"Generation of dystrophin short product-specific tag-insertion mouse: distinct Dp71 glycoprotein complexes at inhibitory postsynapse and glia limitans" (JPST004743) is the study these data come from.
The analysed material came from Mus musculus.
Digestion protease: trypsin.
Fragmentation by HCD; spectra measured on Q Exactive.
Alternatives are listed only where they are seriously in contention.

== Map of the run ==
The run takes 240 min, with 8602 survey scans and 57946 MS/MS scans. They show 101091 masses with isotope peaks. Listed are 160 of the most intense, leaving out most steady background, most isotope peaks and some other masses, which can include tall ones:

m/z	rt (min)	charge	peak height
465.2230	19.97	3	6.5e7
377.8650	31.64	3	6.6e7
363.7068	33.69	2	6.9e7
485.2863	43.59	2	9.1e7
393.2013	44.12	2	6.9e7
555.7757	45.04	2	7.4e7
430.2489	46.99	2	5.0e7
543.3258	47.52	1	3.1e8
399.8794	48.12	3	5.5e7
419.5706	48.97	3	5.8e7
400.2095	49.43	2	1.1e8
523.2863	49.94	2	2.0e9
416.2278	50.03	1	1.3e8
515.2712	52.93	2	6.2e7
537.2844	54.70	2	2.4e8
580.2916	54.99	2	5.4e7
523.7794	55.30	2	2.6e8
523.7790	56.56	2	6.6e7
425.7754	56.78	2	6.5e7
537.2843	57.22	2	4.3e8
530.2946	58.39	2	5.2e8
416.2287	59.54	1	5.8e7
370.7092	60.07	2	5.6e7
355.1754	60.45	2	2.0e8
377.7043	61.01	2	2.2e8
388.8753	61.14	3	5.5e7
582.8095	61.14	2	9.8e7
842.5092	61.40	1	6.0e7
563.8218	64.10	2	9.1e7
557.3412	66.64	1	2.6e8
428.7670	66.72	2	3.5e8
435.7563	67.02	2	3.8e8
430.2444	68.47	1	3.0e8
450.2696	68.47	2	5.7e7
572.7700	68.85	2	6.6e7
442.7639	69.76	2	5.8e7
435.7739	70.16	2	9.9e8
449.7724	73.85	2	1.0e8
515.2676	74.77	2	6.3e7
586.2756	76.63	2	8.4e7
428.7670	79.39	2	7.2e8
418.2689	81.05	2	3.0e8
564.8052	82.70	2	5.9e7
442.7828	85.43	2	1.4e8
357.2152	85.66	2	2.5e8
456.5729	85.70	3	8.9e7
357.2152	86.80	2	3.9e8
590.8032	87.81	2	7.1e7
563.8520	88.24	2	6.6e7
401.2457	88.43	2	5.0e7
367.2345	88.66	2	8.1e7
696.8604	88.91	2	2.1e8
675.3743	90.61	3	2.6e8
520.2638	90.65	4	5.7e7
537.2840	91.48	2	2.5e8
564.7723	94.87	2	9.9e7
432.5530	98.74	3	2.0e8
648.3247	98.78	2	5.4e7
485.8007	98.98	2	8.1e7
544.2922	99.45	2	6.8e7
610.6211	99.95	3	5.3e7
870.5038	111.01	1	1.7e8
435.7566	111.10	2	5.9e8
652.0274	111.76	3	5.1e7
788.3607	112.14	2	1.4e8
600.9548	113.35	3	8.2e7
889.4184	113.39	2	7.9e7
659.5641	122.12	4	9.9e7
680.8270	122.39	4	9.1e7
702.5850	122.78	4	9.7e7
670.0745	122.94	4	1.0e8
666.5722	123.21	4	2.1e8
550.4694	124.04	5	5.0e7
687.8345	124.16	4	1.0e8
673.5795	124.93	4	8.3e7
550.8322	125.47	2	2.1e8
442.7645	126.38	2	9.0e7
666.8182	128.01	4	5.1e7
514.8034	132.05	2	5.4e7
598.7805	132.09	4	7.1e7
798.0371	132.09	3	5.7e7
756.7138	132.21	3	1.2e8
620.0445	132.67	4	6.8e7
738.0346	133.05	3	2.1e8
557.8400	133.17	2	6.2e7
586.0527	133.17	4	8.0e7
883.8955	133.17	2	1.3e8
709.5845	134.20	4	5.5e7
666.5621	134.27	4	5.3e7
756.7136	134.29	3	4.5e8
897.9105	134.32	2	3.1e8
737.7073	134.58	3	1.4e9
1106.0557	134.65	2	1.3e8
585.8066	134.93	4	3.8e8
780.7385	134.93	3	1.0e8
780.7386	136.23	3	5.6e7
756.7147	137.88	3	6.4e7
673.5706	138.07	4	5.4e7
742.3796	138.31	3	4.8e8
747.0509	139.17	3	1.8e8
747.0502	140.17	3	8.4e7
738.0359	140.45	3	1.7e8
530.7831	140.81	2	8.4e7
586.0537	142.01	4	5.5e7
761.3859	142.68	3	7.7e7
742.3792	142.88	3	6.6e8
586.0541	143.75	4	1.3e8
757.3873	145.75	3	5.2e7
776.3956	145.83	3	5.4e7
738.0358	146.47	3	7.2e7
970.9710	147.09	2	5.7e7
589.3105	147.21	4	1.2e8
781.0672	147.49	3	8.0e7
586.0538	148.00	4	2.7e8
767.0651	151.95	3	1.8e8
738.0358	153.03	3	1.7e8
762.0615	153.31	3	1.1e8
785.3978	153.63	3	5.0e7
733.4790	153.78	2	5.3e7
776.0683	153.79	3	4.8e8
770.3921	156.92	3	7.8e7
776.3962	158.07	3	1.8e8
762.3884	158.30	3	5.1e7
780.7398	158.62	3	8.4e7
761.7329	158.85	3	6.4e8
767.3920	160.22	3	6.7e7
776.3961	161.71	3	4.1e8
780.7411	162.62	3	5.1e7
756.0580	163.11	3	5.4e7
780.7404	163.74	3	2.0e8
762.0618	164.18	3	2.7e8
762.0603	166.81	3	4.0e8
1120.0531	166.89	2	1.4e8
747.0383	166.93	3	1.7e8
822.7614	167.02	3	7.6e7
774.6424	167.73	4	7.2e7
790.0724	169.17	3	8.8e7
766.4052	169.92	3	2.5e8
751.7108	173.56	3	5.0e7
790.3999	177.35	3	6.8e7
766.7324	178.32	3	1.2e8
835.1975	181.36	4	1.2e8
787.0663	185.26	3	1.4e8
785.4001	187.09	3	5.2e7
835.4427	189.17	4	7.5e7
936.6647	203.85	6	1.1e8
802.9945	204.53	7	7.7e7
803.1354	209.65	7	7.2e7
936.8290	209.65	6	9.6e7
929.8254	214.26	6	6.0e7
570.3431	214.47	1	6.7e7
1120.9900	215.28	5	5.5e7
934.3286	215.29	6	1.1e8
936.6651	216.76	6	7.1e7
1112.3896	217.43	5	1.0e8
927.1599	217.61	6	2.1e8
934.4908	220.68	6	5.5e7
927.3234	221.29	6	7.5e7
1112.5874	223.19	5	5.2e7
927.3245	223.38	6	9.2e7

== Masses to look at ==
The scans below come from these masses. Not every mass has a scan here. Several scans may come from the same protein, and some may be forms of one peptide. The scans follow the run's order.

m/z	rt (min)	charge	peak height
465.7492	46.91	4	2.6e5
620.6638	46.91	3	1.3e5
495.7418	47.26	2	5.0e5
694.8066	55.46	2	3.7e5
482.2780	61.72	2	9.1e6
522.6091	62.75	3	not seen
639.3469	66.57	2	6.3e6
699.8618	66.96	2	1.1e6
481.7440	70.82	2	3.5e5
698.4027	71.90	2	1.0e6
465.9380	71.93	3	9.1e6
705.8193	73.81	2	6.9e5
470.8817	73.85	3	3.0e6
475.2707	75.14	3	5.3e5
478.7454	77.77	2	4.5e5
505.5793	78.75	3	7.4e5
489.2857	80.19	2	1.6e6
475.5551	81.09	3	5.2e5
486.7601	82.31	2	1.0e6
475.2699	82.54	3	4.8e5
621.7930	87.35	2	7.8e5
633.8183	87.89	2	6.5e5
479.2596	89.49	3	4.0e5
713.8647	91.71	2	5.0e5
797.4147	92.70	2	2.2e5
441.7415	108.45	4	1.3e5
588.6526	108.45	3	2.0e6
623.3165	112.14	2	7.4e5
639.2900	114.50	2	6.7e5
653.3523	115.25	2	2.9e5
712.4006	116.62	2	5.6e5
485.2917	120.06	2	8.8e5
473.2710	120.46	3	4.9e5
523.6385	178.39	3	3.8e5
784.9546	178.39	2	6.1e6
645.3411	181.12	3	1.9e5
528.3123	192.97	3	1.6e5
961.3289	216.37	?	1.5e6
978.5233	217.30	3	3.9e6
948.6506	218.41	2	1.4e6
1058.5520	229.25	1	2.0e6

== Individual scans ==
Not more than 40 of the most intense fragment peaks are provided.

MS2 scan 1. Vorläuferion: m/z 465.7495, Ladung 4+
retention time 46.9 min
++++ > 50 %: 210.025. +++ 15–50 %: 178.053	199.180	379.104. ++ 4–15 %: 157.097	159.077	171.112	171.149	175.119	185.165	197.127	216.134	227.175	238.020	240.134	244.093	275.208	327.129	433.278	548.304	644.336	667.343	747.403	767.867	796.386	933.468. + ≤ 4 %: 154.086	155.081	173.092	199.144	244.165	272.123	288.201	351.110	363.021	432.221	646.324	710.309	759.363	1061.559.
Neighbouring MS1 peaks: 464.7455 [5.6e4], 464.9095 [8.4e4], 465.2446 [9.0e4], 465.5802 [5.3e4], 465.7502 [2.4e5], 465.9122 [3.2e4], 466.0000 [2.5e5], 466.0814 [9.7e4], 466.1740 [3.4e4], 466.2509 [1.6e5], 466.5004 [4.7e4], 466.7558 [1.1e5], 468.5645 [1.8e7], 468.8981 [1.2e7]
Peptide matches:
- IIVGDATEKGEAQDASKK, 99%
Protein: Splicing factor 45 (Rbm17, Q8JZX4)
Peak identities:
y2: 275.208
y4: 433.278
y5: 548.304
y7: 747.403
y9: 933.468
y10: 1061.559
y12++: 646.324
y15++: 767.867
b2: 227.175
y15-NH3++: 759.363
a2: 199.180
int GDA: 244.093
int VGD: 272.123

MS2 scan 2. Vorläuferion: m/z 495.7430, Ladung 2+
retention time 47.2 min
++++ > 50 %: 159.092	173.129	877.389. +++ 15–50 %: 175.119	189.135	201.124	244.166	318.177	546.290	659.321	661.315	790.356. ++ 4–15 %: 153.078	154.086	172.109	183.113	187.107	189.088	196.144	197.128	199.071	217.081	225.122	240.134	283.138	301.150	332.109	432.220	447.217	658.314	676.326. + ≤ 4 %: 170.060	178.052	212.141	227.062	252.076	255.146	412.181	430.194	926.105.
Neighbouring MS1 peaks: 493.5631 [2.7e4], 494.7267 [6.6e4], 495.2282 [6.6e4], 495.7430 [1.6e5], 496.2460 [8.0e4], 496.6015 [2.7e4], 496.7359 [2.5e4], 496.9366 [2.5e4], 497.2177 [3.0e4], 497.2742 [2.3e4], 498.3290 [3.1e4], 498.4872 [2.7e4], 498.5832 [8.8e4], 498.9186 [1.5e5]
Peptide matches:
- SIEDIEER, 65%
- TIDDLEER, 20%
- ISEDIEER, 5%
Protein: Nesprin-1 (Syne1, Q6ZWR6), if the peptide is right
Peak identities for the first candidate:
y1: 175.119
y4: 546.290
y5: 661.315
y6: 790.356
b2: 201.124
b2-H2O: 183.113
a2: 173.129

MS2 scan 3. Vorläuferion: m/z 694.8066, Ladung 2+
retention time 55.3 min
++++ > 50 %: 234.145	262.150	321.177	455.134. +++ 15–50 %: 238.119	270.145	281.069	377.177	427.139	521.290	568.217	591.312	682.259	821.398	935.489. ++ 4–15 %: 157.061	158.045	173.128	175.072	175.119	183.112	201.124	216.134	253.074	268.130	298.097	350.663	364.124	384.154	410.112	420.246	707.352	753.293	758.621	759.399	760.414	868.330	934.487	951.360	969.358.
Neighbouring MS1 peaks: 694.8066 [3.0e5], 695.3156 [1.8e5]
Peptide matches:
- [Formyl]-EC[Carbamidomethyl]HLNADTVSSK, 90%
Protein: AP-2 complex subunit beta (Ap2b1, Q9DBG3)
Peak identities:
y2: 234.145
y3: 321.177
y4: 420.246
y5: 521.290
y7: 707.352
y8: 821.398
y9: 934.487
b1: 158.045
b3: 455.134
b4: 568.217
b5: 682.259
b6: 753.293
b7: 868.330
b8: 969.358
y2-H2O: 216.134
b8-H2O: 951.360
a3: 427.139
int SS-H2O: 157.061
int TV-CO: 173.128
int SS: 175.072
int TV-H2O: 183.112
int TV: 201.124
int C[Carbamidomethyl]H: 298.097
y9 isotope: 935.489

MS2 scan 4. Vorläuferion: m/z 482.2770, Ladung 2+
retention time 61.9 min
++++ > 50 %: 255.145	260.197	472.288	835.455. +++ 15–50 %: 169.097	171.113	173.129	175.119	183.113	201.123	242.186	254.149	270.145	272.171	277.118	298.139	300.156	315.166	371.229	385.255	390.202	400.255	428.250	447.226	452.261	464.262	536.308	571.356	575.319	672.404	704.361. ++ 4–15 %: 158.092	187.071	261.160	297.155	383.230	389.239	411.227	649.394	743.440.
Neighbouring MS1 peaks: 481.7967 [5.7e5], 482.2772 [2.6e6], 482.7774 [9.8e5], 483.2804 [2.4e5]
Peptide matches:
- KGEIFELK, 90%
Protein: AP-2 complex subunit beta (Ap2b1, Q9DBG3) (or a close relative)
Peak identities:
y2: 260.197
y3: 389.239
y4: 536.308
y5: 649.394
y7: 835.455
b3: 315.166
b4: 428.250
b5: 575.319
b6: 704.361
y2-H2O: 242.186
y3-H2O: 371.229
b2-NH3: 169.097
b3-H2O: 297.155
b3-NH3: 298.139
b4-NH3: 411.227
a4: 400.255
int GEI: 300.156
int EIF: 390.202
int GEIF: 447.226

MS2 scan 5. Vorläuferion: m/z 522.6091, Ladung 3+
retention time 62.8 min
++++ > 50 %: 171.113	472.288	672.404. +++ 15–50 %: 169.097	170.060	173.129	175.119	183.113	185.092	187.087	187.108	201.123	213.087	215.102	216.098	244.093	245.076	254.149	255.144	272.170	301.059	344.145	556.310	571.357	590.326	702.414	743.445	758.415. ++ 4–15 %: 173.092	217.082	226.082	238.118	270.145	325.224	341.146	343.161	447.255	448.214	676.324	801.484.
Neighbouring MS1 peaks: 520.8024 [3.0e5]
Peptide matches:
- VDEVPDGAVKPPTNK, 60%
Protein: PC4 and SFRS1-interacting protein (Psip1, Q99JF8), if the peptide is right
Peak identities:
y5: 556.310
b2: 215.102
b3: 344.145
y3-NH3++: 173.092
y5-NH3++: 270.145
a2: 187.108

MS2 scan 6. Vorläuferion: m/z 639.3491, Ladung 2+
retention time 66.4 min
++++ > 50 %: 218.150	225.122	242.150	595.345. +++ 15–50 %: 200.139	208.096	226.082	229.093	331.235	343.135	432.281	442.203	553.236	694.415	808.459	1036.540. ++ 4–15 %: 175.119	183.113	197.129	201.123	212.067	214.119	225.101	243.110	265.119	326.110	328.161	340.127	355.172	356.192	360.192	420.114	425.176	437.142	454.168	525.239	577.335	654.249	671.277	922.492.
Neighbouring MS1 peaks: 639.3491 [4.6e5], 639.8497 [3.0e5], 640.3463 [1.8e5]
Peptide matches:
- LQNNNVYTIAK, 99%
Protein: AP-2 complex subunit beta (Ap2b1, Q9DBG3)
Peak identities:
y2: 218.150
y3: 331.235
y4: 432.281
y5: 595.345
y6: 694.415
y7: 808.459
y8: 922.492
y9: 1036.540
b2: 242.150
b3: 356.192
y2-H2O: 200.139
y2-NH3: 201.123
y5-H2O: 577.335
b2-NH3: 225.122
int NV: 214.119
int NN: 229.093
int QN: 243.110
int YT: 265.119
int NNV: 328.161
int NNN: 343.135
int NNNV: 442.203

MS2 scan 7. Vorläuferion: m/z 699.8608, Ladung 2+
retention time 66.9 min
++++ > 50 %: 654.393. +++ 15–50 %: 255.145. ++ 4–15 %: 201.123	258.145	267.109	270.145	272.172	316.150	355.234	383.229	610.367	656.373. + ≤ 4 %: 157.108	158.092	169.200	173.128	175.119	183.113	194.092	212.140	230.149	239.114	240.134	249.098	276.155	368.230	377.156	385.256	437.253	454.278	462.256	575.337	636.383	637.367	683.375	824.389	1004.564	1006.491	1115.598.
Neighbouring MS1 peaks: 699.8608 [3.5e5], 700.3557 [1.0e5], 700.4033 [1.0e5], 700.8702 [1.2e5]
Peptide matches:
- HEQGLSTALSVEK, 90%
Protein: Splicing factor 45 (Rbm17, Q8JZX4)
Peak identities:
y2: 276.155
y4: 462.256
y5: 575.337
y10: 1004.564
b2: 267.109
b8: 824.389
y2-H2O: 258.145
y11-NH3: 1115.598
b2-H2O: 249.098
b3-H2O: 377.156
b10-H2O: 1006.491
a2: 239.114

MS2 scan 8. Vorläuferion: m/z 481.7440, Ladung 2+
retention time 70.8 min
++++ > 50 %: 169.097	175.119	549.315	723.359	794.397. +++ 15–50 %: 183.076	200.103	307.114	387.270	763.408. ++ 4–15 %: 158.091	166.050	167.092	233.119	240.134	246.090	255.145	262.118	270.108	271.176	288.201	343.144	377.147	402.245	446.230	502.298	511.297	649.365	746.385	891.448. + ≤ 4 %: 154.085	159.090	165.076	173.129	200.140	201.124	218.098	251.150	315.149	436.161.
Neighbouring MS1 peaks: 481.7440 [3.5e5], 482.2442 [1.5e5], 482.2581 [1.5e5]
Peptide matches:
- APAASMSATR, 65%
Protein: Src homology 2 domain-containing transforming protein C3 (Shc3, A0A5F8MPM1), if the peptide is right
Peak identities:
y1: 175.119
y7: 723.359
y8: 794.397
y9: 891.448
y9++: 446.230
b2: 169.097
b3: 240.134
y1-NH3: 158.091

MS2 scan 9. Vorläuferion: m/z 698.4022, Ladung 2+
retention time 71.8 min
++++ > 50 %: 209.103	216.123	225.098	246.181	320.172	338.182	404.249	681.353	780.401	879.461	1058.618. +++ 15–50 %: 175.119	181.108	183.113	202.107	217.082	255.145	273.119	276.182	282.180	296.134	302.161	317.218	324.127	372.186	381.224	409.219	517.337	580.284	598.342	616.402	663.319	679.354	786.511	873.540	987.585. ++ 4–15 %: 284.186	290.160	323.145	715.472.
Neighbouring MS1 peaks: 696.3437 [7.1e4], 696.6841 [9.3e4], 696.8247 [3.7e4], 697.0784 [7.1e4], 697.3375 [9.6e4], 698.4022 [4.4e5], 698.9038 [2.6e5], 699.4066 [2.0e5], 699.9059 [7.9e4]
Peptide matches:
- LSHANSAVVLSAVK, 99%
Protein: AP-2 complex subunit beta (Ap2b1, Q9DBG3) (or a close relative)
Peak identities:
y2: 246.181
y3: 317.218
y4: 404.249
y5: 517.337
y6: 616.402
y7: 715.472
y8: 786.511
y9: 873.540
y10: 987.585
y11: 1058.618
y12++: 598.342
b3: 338.182
b4: 409.219
b8: 780.401
b9: 879.461
b2-H2O: 183.113
b3-H2O: 320.172
b7-H2O: 663.319
a4: 381.224
int HA-CO: 181.108
int HA: 209.103
int SH: 225.098
int ANS: 273.119
int SHA: 296.134
int HAN: 323.145
int NSAV: 372.186

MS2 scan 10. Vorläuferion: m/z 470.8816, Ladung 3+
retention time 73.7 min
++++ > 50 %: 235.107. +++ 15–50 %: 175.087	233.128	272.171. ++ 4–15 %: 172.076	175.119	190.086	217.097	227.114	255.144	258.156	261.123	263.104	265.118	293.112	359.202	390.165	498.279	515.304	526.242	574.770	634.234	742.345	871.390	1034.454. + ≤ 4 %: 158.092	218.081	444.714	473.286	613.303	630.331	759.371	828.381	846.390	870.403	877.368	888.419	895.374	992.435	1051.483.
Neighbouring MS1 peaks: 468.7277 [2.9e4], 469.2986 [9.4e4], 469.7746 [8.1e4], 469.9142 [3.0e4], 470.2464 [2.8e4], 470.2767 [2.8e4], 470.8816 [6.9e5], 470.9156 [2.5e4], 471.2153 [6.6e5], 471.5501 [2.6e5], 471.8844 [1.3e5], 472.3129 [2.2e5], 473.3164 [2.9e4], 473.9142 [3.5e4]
Peptide matches:
- DFPYEEDSRPR, 99%
Protein: Splicing factor 45 (Rbm17, Q8JZX4)
Peak identities:
y1: 175.119
y2: 272.171
y4: 515.304
y4++: 258.156
y5: 630.331
y6: 759.371
y7: 888.419
y7++: 444.714
y8: 1051.483
y8++: 526.242
y9++: 574.770
b2: 263.104
y1-NH3: 158.092
y2-NH3: 255.144
y4-NH3: 498.279
y5-NH3: 613.303
y6-NH3: 742.345
y7-H2O: 870.403
y7-NH3: 871.390
y8-NH3: 1034.454
a2: 235.107
int PY-CO: 233.128
int PY: 261.123
int YE-CO: 265.118
int YE: 293.112
int PYE: 390.165
int PYEED: 634.234

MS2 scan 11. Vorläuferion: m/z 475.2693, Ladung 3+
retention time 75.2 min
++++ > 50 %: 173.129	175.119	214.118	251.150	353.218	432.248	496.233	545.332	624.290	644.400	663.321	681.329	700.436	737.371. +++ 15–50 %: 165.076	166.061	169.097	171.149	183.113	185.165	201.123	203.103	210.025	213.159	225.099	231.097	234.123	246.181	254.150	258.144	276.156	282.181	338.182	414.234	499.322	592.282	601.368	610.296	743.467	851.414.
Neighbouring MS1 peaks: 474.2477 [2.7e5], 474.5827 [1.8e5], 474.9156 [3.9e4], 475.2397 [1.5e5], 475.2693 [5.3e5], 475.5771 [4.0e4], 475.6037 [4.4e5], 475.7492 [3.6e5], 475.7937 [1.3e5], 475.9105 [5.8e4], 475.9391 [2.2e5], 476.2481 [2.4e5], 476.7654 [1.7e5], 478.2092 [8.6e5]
Compared with scan 9, this peptide measures about 28.00 Da heavier. Recurring here: scan 9's b3 and y2. Shifted by that mass: that scan's y4 to 432.248, y5 to 545.332, y6 to 644.400, y7 to 743.467.
Peptide matches:
- LSHANSAVVLS[Formyl]AVK, 85%
Protein: AP-2 complex subunit beta (Ap2b1, Q9DBG3) (or a close relative)
Peak identities:
y2: 246.181
y4: 432.248
y5: 545.332
y6: 644.400
y7: 743.467
b2: 201.123
b3: 338.182
b6: 610.296
b7: 681.329
y4-H2O: 414.234
b2-H2O: 183.113
b6-H2O: 592.282
b7-H2O: 663.321
a2: 173.129
int SAV: 258.144

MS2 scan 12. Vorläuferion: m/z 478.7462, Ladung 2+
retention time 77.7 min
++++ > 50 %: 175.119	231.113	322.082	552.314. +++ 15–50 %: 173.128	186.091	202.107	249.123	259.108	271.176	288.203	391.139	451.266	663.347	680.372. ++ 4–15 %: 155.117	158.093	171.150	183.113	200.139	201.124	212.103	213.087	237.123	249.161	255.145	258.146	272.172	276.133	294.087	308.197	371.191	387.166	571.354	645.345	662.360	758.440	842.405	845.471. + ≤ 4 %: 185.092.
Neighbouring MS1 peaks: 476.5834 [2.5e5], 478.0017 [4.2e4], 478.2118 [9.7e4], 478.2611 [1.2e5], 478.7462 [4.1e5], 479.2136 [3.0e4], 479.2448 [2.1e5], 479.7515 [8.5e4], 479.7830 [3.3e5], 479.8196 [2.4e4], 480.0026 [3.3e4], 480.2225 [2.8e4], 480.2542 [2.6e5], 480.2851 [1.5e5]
Peptide matches:
- EFQTYIR, 90%
Peak identities:
y1: 175.119
y2: 288.203
y3: 451.266
y4: 552.314
y5: 680.372
y1-NH3: 158.093
y2-NH3: 271.176
y5-H2O: 662.360
y5-NH3: 663.347
b2-H2O: 259.108
b3-H2O: 387.166
a2: 249.123
int FQ: 276.133

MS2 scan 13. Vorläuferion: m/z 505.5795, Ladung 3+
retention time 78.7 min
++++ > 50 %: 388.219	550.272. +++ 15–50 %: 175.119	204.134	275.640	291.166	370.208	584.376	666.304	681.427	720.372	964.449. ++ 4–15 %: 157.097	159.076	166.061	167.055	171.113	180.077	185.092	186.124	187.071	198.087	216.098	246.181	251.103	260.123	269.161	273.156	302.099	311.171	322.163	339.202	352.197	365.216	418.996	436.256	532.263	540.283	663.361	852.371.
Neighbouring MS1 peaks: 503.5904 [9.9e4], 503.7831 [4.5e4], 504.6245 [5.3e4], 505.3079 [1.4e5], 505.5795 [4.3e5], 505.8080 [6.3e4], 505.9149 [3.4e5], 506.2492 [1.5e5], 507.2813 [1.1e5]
Peptide matches:
- [Formyl]-HRLDLGEDYPSGK, 90%
Protein: ATP-dependent RNA helicase DHX15 (Dhx15, O35286)
Peak identities:
y2: 204.134
y3: 291.166
y4: 388.219
y6: 666.304
y8: 852.371
b1: 166.061
b2: 322.163
b4: 550.272
b4++: 275.640
b5: 663.361
b6: 720.372
b8: 964.449
y2-H2O: 186.124
y3-H2O: 273.156
y4-H2O: 370.208
b4-H2O: 532.263
int PS-CO: 157.097
int GE-CO: 159.076
int LG: 171.113
int PS: 185.092
int GE: 187.071
int GED: 302.099

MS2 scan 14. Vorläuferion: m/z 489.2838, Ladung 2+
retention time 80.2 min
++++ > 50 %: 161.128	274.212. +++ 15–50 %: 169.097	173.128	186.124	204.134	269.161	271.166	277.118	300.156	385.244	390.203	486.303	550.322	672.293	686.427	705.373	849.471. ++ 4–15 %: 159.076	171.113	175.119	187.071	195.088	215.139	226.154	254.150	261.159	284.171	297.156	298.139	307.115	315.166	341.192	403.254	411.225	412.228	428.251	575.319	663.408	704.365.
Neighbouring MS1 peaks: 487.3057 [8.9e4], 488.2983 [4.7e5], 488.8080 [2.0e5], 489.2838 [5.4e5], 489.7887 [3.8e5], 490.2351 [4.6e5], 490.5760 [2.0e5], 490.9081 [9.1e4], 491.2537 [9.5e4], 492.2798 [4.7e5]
Peptide matches: not identified

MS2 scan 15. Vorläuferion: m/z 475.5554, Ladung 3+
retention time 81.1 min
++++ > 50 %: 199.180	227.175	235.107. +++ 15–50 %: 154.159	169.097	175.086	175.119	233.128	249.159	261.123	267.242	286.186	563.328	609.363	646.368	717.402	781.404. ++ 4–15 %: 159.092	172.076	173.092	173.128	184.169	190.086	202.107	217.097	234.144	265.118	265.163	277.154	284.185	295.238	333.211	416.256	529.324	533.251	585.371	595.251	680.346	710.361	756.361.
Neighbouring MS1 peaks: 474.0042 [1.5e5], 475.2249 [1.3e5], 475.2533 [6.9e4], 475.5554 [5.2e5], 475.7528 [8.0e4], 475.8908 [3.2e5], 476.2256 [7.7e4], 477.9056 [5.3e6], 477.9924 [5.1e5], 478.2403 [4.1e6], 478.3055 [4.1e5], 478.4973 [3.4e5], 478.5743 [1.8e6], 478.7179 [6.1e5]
Peptide matches:
- DFPYEEDSR[Methyl]PR, 25%
- DFPYEEDSRPR[Methyl], 15%
Too few site-determining ions to place the modification firmly.
Protein: Splicing factor 45 (Rbm17, Q8JZX4), if the peptide is right
Peak identities for the first candidate:
y1: 175.119
y4: 529.324
y4++: 265.163
y8++: 533.251
y6-NH3: 756.361
a2: 235.107

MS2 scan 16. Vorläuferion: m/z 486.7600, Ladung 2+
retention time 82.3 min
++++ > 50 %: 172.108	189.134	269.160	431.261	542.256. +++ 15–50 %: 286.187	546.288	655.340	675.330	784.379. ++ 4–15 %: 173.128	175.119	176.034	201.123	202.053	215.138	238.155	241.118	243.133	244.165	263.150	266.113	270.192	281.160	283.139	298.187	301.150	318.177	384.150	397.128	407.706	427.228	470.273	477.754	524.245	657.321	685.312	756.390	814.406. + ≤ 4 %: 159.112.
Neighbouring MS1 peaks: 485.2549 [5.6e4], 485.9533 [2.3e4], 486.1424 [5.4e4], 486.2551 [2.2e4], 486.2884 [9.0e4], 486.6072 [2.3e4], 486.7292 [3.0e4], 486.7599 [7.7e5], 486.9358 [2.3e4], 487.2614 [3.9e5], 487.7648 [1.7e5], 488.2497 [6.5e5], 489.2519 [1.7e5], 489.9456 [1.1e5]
Peptide matches:
- QAQVDLER[Methyl], 70%
- QAQVDLE[Methyl]R, 20%
Too few site-determining ions to place the modification firmly.
Protein: Huntingtin-interacting protein 1 (Hip1, Q8VD75)
Peak identities for the first candidate:
y1: 189.134
y2: 318.177
y3: 431.261
y4: 546.288
b4: 427.228
b5: 542.256
b6: 655.340
b7: 784.379
y2-NH3: 301.150
y6-NH3: 756.390
b5-H2O: 524.245
a2: 172.108
prec-H2O++: 477.754
int LE-CO: 215.138
int LE: 243.133

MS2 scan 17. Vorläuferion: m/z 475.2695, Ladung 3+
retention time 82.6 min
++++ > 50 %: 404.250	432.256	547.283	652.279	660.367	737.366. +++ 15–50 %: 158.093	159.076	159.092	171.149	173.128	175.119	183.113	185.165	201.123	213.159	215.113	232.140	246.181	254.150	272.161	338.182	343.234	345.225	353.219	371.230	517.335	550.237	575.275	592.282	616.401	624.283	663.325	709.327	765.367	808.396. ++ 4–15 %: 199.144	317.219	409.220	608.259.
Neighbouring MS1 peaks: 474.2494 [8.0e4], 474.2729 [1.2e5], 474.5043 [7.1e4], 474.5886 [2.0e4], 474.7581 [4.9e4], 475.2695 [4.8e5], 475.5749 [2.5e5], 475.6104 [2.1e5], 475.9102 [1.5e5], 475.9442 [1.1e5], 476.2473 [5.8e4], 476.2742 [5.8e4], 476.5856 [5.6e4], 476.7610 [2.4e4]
Peptide matches: unassigned

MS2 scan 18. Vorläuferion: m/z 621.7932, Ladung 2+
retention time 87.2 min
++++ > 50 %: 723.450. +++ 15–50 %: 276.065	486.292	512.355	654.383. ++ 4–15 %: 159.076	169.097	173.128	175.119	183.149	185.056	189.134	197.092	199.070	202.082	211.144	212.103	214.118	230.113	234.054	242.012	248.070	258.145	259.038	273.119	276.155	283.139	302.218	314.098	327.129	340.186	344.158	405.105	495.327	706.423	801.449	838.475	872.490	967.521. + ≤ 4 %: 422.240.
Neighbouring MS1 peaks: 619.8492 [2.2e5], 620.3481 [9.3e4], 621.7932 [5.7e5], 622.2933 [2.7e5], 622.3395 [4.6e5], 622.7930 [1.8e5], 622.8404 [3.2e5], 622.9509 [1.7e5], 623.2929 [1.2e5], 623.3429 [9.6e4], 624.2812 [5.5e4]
Peptide matches:
- DC[Carbamidomethyl]EDPNPLIR[Methyl], 90%
Protein: AP-2 complex subunit beta (Ap2b1, Q9DBG3) (or a close relative)
Peak identities:
y1: 189.134
y2: 302.218
y4: 512.355
y6: 723.450
y7: 838.475
y8: 967.521
b2: 276.065
b3: 405.105
y4-NH3: 495.327
y6-NH3: 706.423
a2: 248.070
int PL-CO: 183.149
int PL: 211.144
int PN: 212.103
int DPN: 327.129
int PNPL: 422.240

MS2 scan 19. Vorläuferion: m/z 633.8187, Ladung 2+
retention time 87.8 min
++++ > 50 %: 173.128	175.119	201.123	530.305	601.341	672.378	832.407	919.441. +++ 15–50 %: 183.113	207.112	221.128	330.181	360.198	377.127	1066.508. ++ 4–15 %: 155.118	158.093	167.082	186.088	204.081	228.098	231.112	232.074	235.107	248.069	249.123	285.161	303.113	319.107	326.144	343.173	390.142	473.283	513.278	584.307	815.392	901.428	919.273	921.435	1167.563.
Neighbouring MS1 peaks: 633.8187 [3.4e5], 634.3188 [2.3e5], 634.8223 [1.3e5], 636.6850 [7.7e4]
Peptide matches:
- VTFSC[Carbamidomethyl]AAGLGQR, 99%
Protein: Dynactin subunit 1 (Dctn1, O08788)
Peak identities:
y1: 175.119
y3: 360.198
y4: 473.283
y5: 530.305
y6: 601.341
y7: 672.378
y8: 832.407
y9: 919.441
y10: 1066.508
y11: 1167.563
b2: 201.123
y1-NH3: 158.093
y3-NH3: 343.173
y5-NH3: 513.278
y9-H2O: 901.428
b2-H2O: 183.113
b3-H2O: 330.181
a2: 173.128
int GQ: 186.088
int C[Carbamidomethyl]A-CO: 204.081
int FS-CO: 207.112
int TF-CO: 221.128
int TF-H2O: 231.112
int C[Carbamidomethyl]A: 232.074
int FS: 235.107
int SC[Carbamidomethyl]: 248.069
int TF: 249.123
int C[Carbamidomethyl]AA: 303.113
int SC[Carbamidomethyl]A: 319.107
int SC[Carbamidomethyl]AA: 390.142

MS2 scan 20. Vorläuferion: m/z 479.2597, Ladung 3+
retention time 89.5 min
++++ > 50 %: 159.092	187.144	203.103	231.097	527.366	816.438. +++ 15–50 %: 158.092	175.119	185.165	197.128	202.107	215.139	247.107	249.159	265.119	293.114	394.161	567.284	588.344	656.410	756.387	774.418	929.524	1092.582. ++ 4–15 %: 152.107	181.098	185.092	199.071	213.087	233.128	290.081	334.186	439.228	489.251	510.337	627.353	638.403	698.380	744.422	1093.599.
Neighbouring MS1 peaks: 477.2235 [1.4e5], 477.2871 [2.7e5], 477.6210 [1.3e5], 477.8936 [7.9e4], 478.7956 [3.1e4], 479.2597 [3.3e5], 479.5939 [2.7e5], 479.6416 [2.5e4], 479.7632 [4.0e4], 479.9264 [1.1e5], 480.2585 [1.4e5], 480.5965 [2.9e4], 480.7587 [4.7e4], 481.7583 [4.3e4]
Peptide matches:
- ITEYLC[Carbamidomethyl]EPLR[Methyl]K, 85%
Protein: AP-2 complex subunit beta (Ap2b1, Q9DBG3) (or a close relative)
Peak identities:
y4: 527.366
y5: 656.410
y6: 816.438
y7: 929.524
y8: 1092.582
b2: 215.139
y4-NH3: 510.337
y5-H2O: 638.403
b2-H2O: 197.128
a2: 187.144
int TEY: 394.161

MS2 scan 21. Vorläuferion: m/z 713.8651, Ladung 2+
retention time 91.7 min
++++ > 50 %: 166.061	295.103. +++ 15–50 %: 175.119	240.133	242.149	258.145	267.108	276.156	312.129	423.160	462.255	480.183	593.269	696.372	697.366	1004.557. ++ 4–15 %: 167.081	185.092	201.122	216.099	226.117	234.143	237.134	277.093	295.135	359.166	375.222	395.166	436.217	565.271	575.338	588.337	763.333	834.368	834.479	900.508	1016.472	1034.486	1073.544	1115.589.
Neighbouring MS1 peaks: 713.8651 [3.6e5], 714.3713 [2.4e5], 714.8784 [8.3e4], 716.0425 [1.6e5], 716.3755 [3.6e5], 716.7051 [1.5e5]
Against scan 7, the neutral mass is about 28.01 Da heavier. The peaks in common include scan 7's y2, y4, y5 and y10.
Peptide matches:
- [Formyl]-HEQGLSTALSVEK, 90%
Protein: Splicing factor 45 (Rbm17, Q8JZX4)
Peak identities:
y2: 276.156
y3: 375.222
y4: 462.255
y5: 575.338
y10: 1004.557
b1: 166.061
b2: 295.103
b3: 423.160
b4: 480.183
b5: 593.269
y2-H2O: 258.145
y11-NH3: 1115.589
b2-H2O: 277.093
b7-H2O: 763.333
b8-H2O: 834.368
b10-H2O: 1034.486
a2: 267.108
a3: 395.166
a5: 565.271
int LS: 201.122

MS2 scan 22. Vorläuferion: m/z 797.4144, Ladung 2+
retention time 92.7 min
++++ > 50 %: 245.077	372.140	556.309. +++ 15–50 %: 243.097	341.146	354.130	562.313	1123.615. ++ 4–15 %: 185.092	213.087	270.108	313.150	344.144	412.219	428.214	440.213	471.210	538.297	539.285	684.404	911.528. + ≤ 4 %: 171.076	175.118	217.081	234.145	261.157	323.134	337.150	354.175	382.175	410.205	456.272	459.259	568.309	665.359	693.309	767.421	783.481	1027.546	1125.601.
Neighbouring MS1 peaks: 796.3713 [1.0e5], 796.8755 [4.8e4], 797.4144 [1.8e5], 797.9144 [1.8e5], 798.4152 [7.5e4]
Peptide matches:
- [Formyl]-VDEVPDGAVKPPTNK, 85%
Protein: PC4 and SFRS1-interacting protein (Psip1, Q99JF8)
Peak identities:
y2: 261.157
y4: 459.259
y5: 556.309
y6: 684.404
y7: 783.481
y9: 911.528
y9++: 456.272
y11: 1123.615
y11++: 562.313
b2: 243.097
b3: 372.140
b4: 471.210
y5-H2O: 538.297
y5-NH3: 539.285
b3-H2O: 354.130
a3: 344.144
int PD-CO: 185.092
int PD: 213.087
int DE-CO: 217.081
int DE: 245.077
int PDG: 270.108
int PTN: 313.150
int PDGA: 341.146
int PPTN: 410.205
int PDGAV: 440.213
int PDGAVK: 568.309

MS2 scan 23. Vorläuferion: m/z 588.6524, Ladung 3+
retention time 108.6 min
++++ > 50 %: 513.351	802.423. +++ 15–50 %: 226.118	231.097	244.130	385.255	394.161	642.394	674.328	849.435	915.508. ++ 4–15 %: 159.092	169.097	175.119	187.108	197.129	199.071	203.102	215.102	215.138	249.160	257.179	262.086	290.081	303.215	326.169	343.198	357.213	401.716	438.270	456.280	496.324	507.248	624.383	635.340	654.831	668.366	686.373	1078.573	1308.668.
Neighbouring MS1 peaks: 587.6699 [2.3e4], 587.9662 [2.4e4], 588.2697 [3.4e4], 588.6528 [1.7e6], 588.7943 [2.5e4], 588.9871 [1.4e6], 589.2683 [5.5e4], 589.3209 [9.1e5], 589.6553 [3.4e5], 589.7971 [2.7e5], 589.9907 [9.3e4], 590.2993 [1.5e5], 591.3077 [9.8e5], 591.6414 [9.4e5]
Peptide matches:
- VDKITEYLC[Carbamidomethyl]EPLRK, 99%
Protein: AP-2 complex subunit beta (Ap2b1, Q9DBG3) (or a close relative)
Peak identities:
y2: 303.215
y4: 513.351
y4++: 257.179
y5: 642.394
y6: 802.423
y6++: 401.716
y7: 915.508
y8: 1078.573
y10: 1308.668
y10++: 654.831
b2: 215.102
b3: 343.198
b4: 456.280
b6: 686.373
b7: 849.435
y4-NH3: 496.324
y5-H2O: 624.383
b3-NH3: 326.169
b4-H2O: 438.270
b6-H2O: 668.366
a2: 187.108
int IT-H2O: 197.129
int TE-CO: 203.102
int IT: 215.138
int TE: 231.097
int DK: 244.130
int C[Carbamidomethyl]E-CO: 262.086
int C[Carbamidomethyl]E: 290.081
int DKI: 357.213
int TEY: 394.161
int ITEY: 507.248

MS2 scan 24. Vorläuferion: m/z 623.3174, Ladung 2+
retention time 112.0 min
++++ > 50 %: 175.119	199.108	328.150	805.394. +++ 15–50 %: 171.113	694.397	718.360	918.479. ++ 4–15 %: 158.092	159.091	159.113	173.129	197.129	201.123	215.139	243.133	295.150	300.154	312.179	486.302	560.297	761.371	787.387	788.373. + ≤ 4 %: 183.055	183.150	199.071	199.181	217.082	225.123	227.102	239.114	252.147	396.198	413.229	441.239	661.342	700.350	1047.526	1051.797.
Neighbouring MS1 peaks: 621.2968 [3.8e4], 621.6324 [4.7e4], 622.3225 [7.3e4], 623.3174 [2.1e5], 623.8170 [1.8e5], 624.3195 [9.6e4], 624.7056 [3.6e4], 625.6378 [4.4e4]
Peptide matches:
- [Formyl]-GLEISGTFTHR, 90%
Protein: AP-2 complex subunit beta (Ap2b1, Q9DBG3)
Peak identities:
y1: 175.119
y2: 312.179
y3: 413.229
y4: 560.297
y5: 661.342
y6: 718.360
y7: 805.394
y8: 918.479
y9: 1047.526
b2: 199.108
b3: 328.150
b4: 441.239
y1-NH3: 158.092
y2-NH3: 295.150
y3-NH3: 396.198
y6-H2O: 700.350
y7-H2O: 787.387
y7-NH3: 788.373
a2: 171.113
a3: 300.154
int IS-CO: 173.129
int IS: 201.123
int LE-CO: 215.139
int LE-H2O: 225.123
int TH: 239.114
int LE: 243.133

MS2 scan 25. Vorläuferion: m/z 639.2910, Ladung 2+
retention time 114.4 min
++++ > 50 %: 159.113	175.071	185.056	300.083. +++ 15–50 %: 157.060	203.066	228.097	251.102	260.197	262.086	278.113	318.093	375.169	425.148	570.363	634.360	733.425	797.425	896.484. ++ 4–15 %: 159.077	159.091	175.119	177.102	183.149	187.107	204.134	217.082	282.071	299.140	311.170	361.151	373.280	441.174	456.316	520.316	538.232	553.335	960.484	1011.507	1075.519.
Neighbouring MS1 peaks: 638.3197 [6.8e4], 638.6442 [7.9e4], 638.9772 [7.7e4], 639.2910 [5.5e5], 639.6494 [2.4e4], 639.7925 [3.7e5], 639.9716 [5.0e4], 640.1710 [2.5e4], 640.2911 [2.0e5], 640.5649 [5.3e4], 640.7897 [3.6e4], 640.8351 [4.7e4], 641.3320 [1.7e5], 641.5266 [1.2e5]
Peptide matches:
- DSDYYNM[Oxidation]LLK, 99%
Protein: AP-2 complex subunit beta (Ap2b1, Q9DBG3)
Peak identities:
y2: 260.197
y3: 373.280
y4: 520.316
y5: 634.360
y6: 797.425
y7: 960.484
y8: 1075.519
b2: 203.066
b3: 318.093
y4-CH4SO: 456.316
y5-CH4SO: 570.363
y6-CH4SO: 733.425
y7-CH4SO: 896.484
b2-H2O: 185.056
b3-H2O: 300.083
a2: 175.071
int NM[Oxidation]: 262.086
int YN: 278.113
int NM[Oxidation]L: 375.169
int YNM[Oxidation]: 425.148
int YYN: 441.174
int YNM[Oxidation]L: 538.232

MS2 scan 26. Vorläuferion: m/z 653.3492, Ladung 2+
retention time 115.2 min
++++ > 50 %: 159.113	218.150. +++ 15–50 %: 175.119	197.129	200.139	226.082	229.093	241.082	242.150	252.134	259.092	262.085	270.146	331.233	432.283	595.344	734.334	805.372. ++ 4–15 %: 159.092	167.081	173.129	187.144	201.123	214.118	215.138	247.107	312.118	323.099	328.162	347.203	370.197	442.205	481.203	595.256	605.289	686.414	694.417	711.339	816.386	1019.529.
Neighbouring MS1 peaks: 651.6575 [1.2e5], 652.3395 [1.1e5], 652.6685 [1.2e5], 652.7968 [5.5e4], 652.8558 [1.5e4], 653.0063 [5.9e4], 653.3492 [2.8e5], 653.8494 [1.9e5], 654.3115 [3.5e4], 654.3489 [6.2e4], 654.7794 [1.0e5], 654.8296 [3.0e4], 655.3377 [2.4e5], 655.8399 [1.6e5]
Against scan 6, the neutral mass is about 28.00 Da heavier. The peaks in common include scan 6's y2, y3, y4, y5 and y6. Moved by the same mass: that scan's b2 to 270.146.
Peptide matches:
- [Formyl]-LQNNNVYTIAK, 90%
Protein: AP-2 complex subunit beta (Ap2b1, Q9DBG3)
Peak identities:
y2: 218.150
y3: 331.233
y4: 432.283
y5: 595.344
y6: 694.417
b2: 270.146
b6: 711.339
y2-H2O: 200.139
y2-NH3: 201.123
y9-NH3: 1019.529
b2-H2O: 252.134
b4-NH3: 481.203
b5-NH3: 595.256
a2: 242.150
int TI-CO: 187.144
int TI-H2O: 197.129
int NV: 214.118
int TI: 215.138
int NN: 229.093
int NNV: 328.162
int NNNV: 442.205

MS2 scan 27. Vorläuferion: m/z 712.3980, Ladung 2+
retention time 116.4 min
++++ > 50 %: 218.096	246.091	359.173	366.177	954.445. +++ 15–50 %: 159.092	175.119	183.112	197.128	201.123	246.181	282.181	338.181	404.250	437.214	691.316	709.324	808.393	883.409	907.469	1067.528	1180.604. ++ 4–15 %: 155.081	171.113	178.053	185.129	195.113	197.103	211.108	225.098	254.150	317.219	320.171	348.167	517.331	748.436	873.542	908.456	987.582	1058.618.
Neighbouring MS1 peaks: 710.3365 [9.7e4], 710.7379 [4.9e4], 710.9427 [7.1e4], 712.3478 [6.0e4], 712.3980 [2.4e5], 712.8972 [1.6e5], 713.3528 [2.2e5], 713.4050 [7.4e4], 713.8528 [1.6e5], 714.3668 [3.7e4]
Compared with scan 9, this peptide measures about 27.99 Da heavier. The peaks in common include that scan's y2, y3, y4, y5, y9, y10 and y11. Shifted by that mass: scan 9's b3 to 366.177, b4 to 437.214, b8 to 808.393, b9 to 907.469.
Peptide matches:
- [Formyl]-LSHANSAVVLSAVK, 70%
- LS[Formyl]HANSAVVLSAVK, 10%
Too few site-determining ions to place the modification firmly.
Protein: AP-2 complex subunit beta (Ap2b1, Q9DBG3) (or a close relative)
Peak identities for the first candidate:
y2: 246.181
y3: 317.219
y4: 404.250
y5: 517.331
y9: 873.542
y10: 987.582
y11: 1058.618
b3: 366.177
b4: 437.214
b7: 709.324
b8: 808.393
b9: 907.469
b2-H2O: 211.108
b3-H2O: 348.167
b7-H2O: 691.316
a2: 201.123
a3: 338.181

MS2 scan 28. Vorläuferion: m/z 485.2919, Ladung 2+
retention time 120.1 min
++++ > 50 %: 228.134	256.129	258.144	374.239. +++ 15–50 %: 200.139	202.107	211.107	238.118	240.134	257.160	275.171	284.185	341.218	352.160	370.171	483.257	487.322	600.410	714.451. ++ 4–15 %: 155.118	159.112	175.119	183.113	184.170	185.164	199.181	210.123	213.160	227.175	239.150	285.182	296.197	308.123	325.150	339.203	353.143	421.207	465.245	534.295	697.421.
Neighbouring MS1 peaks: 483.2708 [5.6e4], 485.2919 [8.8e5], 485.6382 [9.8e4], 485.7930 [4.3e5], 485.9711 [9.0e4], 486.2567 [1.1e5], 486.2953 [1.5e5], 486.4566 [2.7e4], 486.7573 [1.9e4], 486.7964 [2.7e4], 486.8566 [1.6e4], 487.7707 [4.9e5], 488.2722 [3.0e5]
Peptide matches:
- [Formyl]-NINLIVQK, 80%
Protein: AP-2 complex subunit beta (Ap2b1, Q9DBG3) (or a close relative), if the peptide is right
Peak identities:
y2: 275.171
y3: 374.239
y4: 487.322
y5: 600.410
y6: 714.451
b2: 256.129
b3: 370.171
b4: 483.257
y2-H2O: 257.160
y2-NH3: 258.144
y6-NH3: 697.421
b2-H2O: 238.118
b3-H2O: 352.160
b3-NH3: 353.143
b4-H2O: 465.245
a2: 228.134
int IV-CO: 185.164
int LI-CO: 199.181
int IV: 213.160
int LI: 227.175
int INL: 341.218

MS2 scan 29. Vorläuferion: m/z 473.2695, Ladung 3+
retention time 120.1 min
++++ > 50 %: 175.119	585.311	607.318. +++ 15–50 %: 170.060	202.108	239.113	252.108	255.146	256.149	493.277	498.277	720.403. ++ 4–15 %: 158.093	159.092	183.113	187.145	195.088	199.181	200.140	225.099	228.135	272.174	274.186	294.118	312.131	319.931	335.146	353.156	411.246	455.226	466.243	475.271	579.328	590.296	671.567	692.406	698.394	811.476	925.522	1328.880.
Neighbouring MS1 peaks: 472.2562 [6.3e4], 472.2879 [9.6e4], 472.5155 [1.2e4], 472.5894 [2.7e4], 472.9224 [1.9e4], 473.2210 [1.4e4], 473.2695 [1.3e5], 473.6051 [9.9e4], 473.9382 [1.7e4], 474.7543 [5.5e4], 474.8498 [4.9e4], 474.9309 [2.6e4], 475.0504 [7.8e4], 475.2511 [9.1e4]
Peptide matches:
- [Formyl]-LLTHNLLSSHVR, 90%
Protein: Multifunctional methyltransferase subunit TRM112-like protein (Trmt112, Q9DCG9)
Peak identities:
y1: 175.119
y2: 274.186
y3: 411.246
y4: 498.277
y5: 585.311
y6: 698.394
y7: 811.476
y8: 925.522
b4: 493.277
b5: 607.318
b6: 720.403
y1-NH3: 158.093
b4-H2O: 475.271
b5-NH3: 590.296
a5: 579.328
a6: 692.406
int NL-CO: 200.140
int SH: 225.099
int NL: 228.135
int TH: 239.113
int HN: 252.108
int SSH-H2O: 294.118
int SSH: 312.131
int THN-H2O: 335.146
int THN: 353.156
int LTHN: 466.243

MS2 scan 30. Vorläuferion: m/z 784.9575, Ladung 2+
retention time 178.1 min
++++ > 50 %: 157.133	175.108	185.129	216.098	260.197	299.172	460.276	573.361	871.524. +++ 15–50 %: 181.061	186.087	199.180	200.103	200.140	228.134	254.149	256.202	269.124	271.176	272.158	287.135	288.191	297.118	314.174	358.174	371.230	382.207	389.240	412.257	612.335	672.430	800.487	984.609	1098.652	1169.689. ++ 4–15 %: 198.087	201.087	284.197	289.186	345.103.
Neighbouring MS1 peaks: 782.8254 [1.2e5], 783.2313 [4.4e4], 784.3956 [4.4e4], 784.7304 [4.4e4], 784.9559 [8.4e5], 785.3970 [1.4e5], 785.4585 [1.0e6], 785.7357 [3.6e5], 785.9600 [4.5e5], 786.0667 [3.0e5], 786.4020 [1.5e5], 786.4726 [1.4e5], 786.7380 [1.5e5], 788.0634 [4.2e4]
Peptide matches:
- LASQANIAQVLAELK, 99%
Protein: AP-2 complex subunit beta (Ap2b1, Q9DBG3) (or a close relative)
Peak identities:
y2: 260.197
y3: 389.240
y4: 460.276
y5: 573.361
y6: 672.430
y7: 800.487
y8: 871.524
y9: 984.609
y10: 1098.652
y11: 1169.689
b2: 185.129
b3: 272.158
y3-H2O: 371.230
b3-H2O: 254.149
b4-H2O: 382.207
a2: 157.133
int AN: 186.087
int SQ-H2O: 198.087
int QA: 200.103
int NI-CO: 200.140
int AE: 201.087
int SQ: 216.098
int NI: 228.134
int ASQ-H2O: 269.124
int VLA: 284.197
int ASQ: 287.135
int ANI: 299.172
int LAE: 314.174
int ASQA: 358.174
int IAQV: 412.257

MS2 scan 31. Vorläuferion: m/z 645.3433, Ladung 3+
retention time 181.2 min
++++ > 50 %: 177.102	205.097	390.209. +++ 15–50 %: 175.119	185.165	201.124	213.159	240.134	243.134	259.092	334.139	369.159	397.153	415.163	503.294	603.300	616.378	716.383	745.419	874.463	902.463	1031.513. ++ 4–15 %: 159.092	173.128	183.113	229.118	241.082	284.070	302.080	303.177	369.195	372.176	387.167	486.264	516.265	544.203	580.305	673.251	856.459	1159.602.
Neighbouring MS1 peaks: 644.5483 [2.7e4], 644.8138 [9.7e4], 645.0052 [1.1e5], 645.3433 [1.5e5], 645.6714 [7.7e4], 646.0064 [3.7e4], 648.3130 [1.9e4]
Peptide matches:
- GFEVLVEKEWLSFGHR with an M+1 precursor, 99%
Protein: Phosphatidylinositol-3,5-bisphosphate 3-phosphatase MTMR2 (Mtmr2, Q9Z2D1)
Peak identities:
y1: 175.119
y3: 369.195
y4: 516.265
y5: 603.300
y6: 716.383
y7: 902.463
y8: 1031.513
y9: 1159.602
y9++: 580.305
b2: 205.097
b3: 334.139
a2: 177.102
int LS-CO: 173.128
int LS-H2O: 183.113
int VL-CO: 185.165
int LS: 201.124
int VL: 213.159
int EV: 229.118
Imm-W: 159.092

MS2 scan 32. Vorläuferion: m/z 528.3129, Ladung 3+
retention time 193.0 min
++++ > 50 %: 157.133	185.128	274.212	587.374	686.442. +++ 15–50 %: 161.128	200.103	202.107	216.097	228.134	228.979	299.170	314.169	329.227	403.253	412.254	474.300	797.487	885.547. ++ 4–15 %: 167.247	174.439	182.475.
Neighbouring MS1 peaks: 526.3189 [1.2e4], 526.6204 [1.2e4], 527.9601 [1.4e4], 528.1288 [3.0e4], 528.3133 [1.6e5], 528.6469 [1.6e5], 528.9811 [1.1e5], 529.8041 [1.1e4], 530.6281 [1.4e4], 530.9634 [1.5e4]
Peptide matches: not identified

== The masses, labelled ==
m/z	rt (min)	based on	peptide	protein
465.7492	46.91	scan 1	IIVGDATEKGEAQDASKK	Rbm17
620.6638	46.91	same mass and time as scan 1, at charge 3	IIVGDATEKGEAQDASKK	Rbm17
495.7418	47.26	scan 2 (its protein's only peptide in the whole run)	SIEDIEER (uncertain)	Syne1, if the peptide is right (rests on one peptide)
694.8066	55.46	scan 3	[Formyl]-EC[Carbamidomethyl]HLNADTVSSK	Ap2b1
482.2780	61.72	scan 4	KGEIFELK	Ap2b1 (or a close relative)
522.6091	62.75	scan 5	VDEVPDGAVKPPTNK (uncertain)	Psip1, if the peptide is right
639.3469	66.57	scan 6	LQNNNVYTIAK	Ap2b1
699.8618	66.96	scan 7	HEQGLSTALSVEK	Rbm17
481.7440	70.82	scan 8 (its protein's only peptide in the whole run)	APAASMSATR (uncertain)	Shc3, if the peptide is right (rests on one peptide)
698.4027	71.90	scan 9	LSHANSAVVLSAVK	Ap2b1 (or a close relative)
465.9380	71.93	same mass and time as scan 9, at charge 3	LSHANSAVVLSAVK	Ap2b1 (or a close relative)
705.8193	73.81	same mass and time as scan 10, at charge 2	DFPYEEDSRPR	Rbm17
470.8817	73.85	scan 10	DFPYEEDSRPR	Rbm17
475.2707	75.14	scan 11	LSHANSAVVLS[Formyl]AVK	Ap2b1 (or a close relative)
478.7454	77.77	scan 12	EFQTYIR	-
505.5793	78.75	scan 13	[Formyl]-HRLDLGEDYPSGK	Dhx15
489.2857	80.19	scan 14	unlabelled	-
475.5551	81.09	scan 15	DFPYEEDSR[Methyl]PR (only a guess)	Rbm17, if the peptide is right
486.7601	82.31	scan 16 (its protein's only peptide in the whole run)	QAQVDLER[Methyl] (site uncertain)	Hip1 (rests on one peptide)
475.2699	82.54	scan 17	unlabelled	-
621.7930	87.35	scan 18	DC[Carbamidomethyl]EDPNPLIR[Methyl]	Ap2b1 (or a close relative)
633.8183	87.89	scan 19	VTFSC[Carbamidomethyl]AAGLGQR	Dctn1
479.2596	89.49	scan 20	ITEYLC[Carbamidomethyl]EPLR[Methyl]K	Ap2b1 (or a close relative)
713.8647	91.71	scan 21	[Formyl]-HEQGLSTALSVEK	Rbm17
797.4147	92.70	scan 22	[Formyl]-VDEVPDGAVKPPTNK	Psip1
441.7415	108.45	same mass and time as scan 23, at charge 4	VDKITEYLC[Carbamidomethyl]EPLRK	Ap2b1 (or a close relative)
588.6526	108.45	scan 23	VDKITEYLC[Carbamidomethyl]EPLRK	Ap2b1 (or a close relative)
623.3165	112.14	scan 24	[Formyl]-GLEISGTFTHR	Ap2b1
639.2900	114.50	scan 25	DSDYYNM[Oxidation]LLK	Ap2b1
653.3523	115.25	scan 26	[Formyl]-LQNNNVYTIAK	Ap2b1
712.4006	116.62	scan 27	[Formyl]-LSHANSAVVLSAVK (site uncertain)	Ap2b1 (or a close relative)
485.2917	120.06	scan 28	[Formyl]-NINLIVQK (uncertain)	Ap2b1 (or a close relative), if the peptide is right
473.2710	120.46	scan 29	[Formyl]-LLTHNLLSSHVR	Trmt112
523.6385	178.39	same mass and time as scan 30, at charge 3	LASQANIAQVLAELK	Ap2b1 (or a close relative)
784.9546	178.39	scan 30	LASQANIAQVLAELK	Ap2b1 (or a close relative)
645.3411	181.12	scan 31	GFEVLVEKEWLSFGHR with an M+1 precursor	Mtmr2
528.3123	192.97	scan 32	unlabelled	-
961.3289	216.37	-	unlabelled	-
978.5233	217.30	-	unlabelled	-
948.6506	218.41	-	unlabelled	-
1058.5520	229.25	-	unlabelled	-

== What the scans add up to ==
- Scans 1, 7, 10 and 21: 3 peptides of Splicing factor 45 (Rbm17, Q8JZX4). These scans cover residues 191-201, 257-269 and 277-294 of its 405 residues. Scan 15 may belong here too.
- Scans 3, 4, 6, 9, 11, 18, 20, 23, 24, 25, 26, 27 and 30: 10 peptides of AP-2 complex subunit beta (Ap2b1, Q9DBG3). These scans cover residues 12-19, 94-103, 115-128, 248-261, 273-282, 345-359, 722-732 and 856-878 of its 937 residues. 6 of the peptides could also come from a close relative. Scan 28 may belong here too.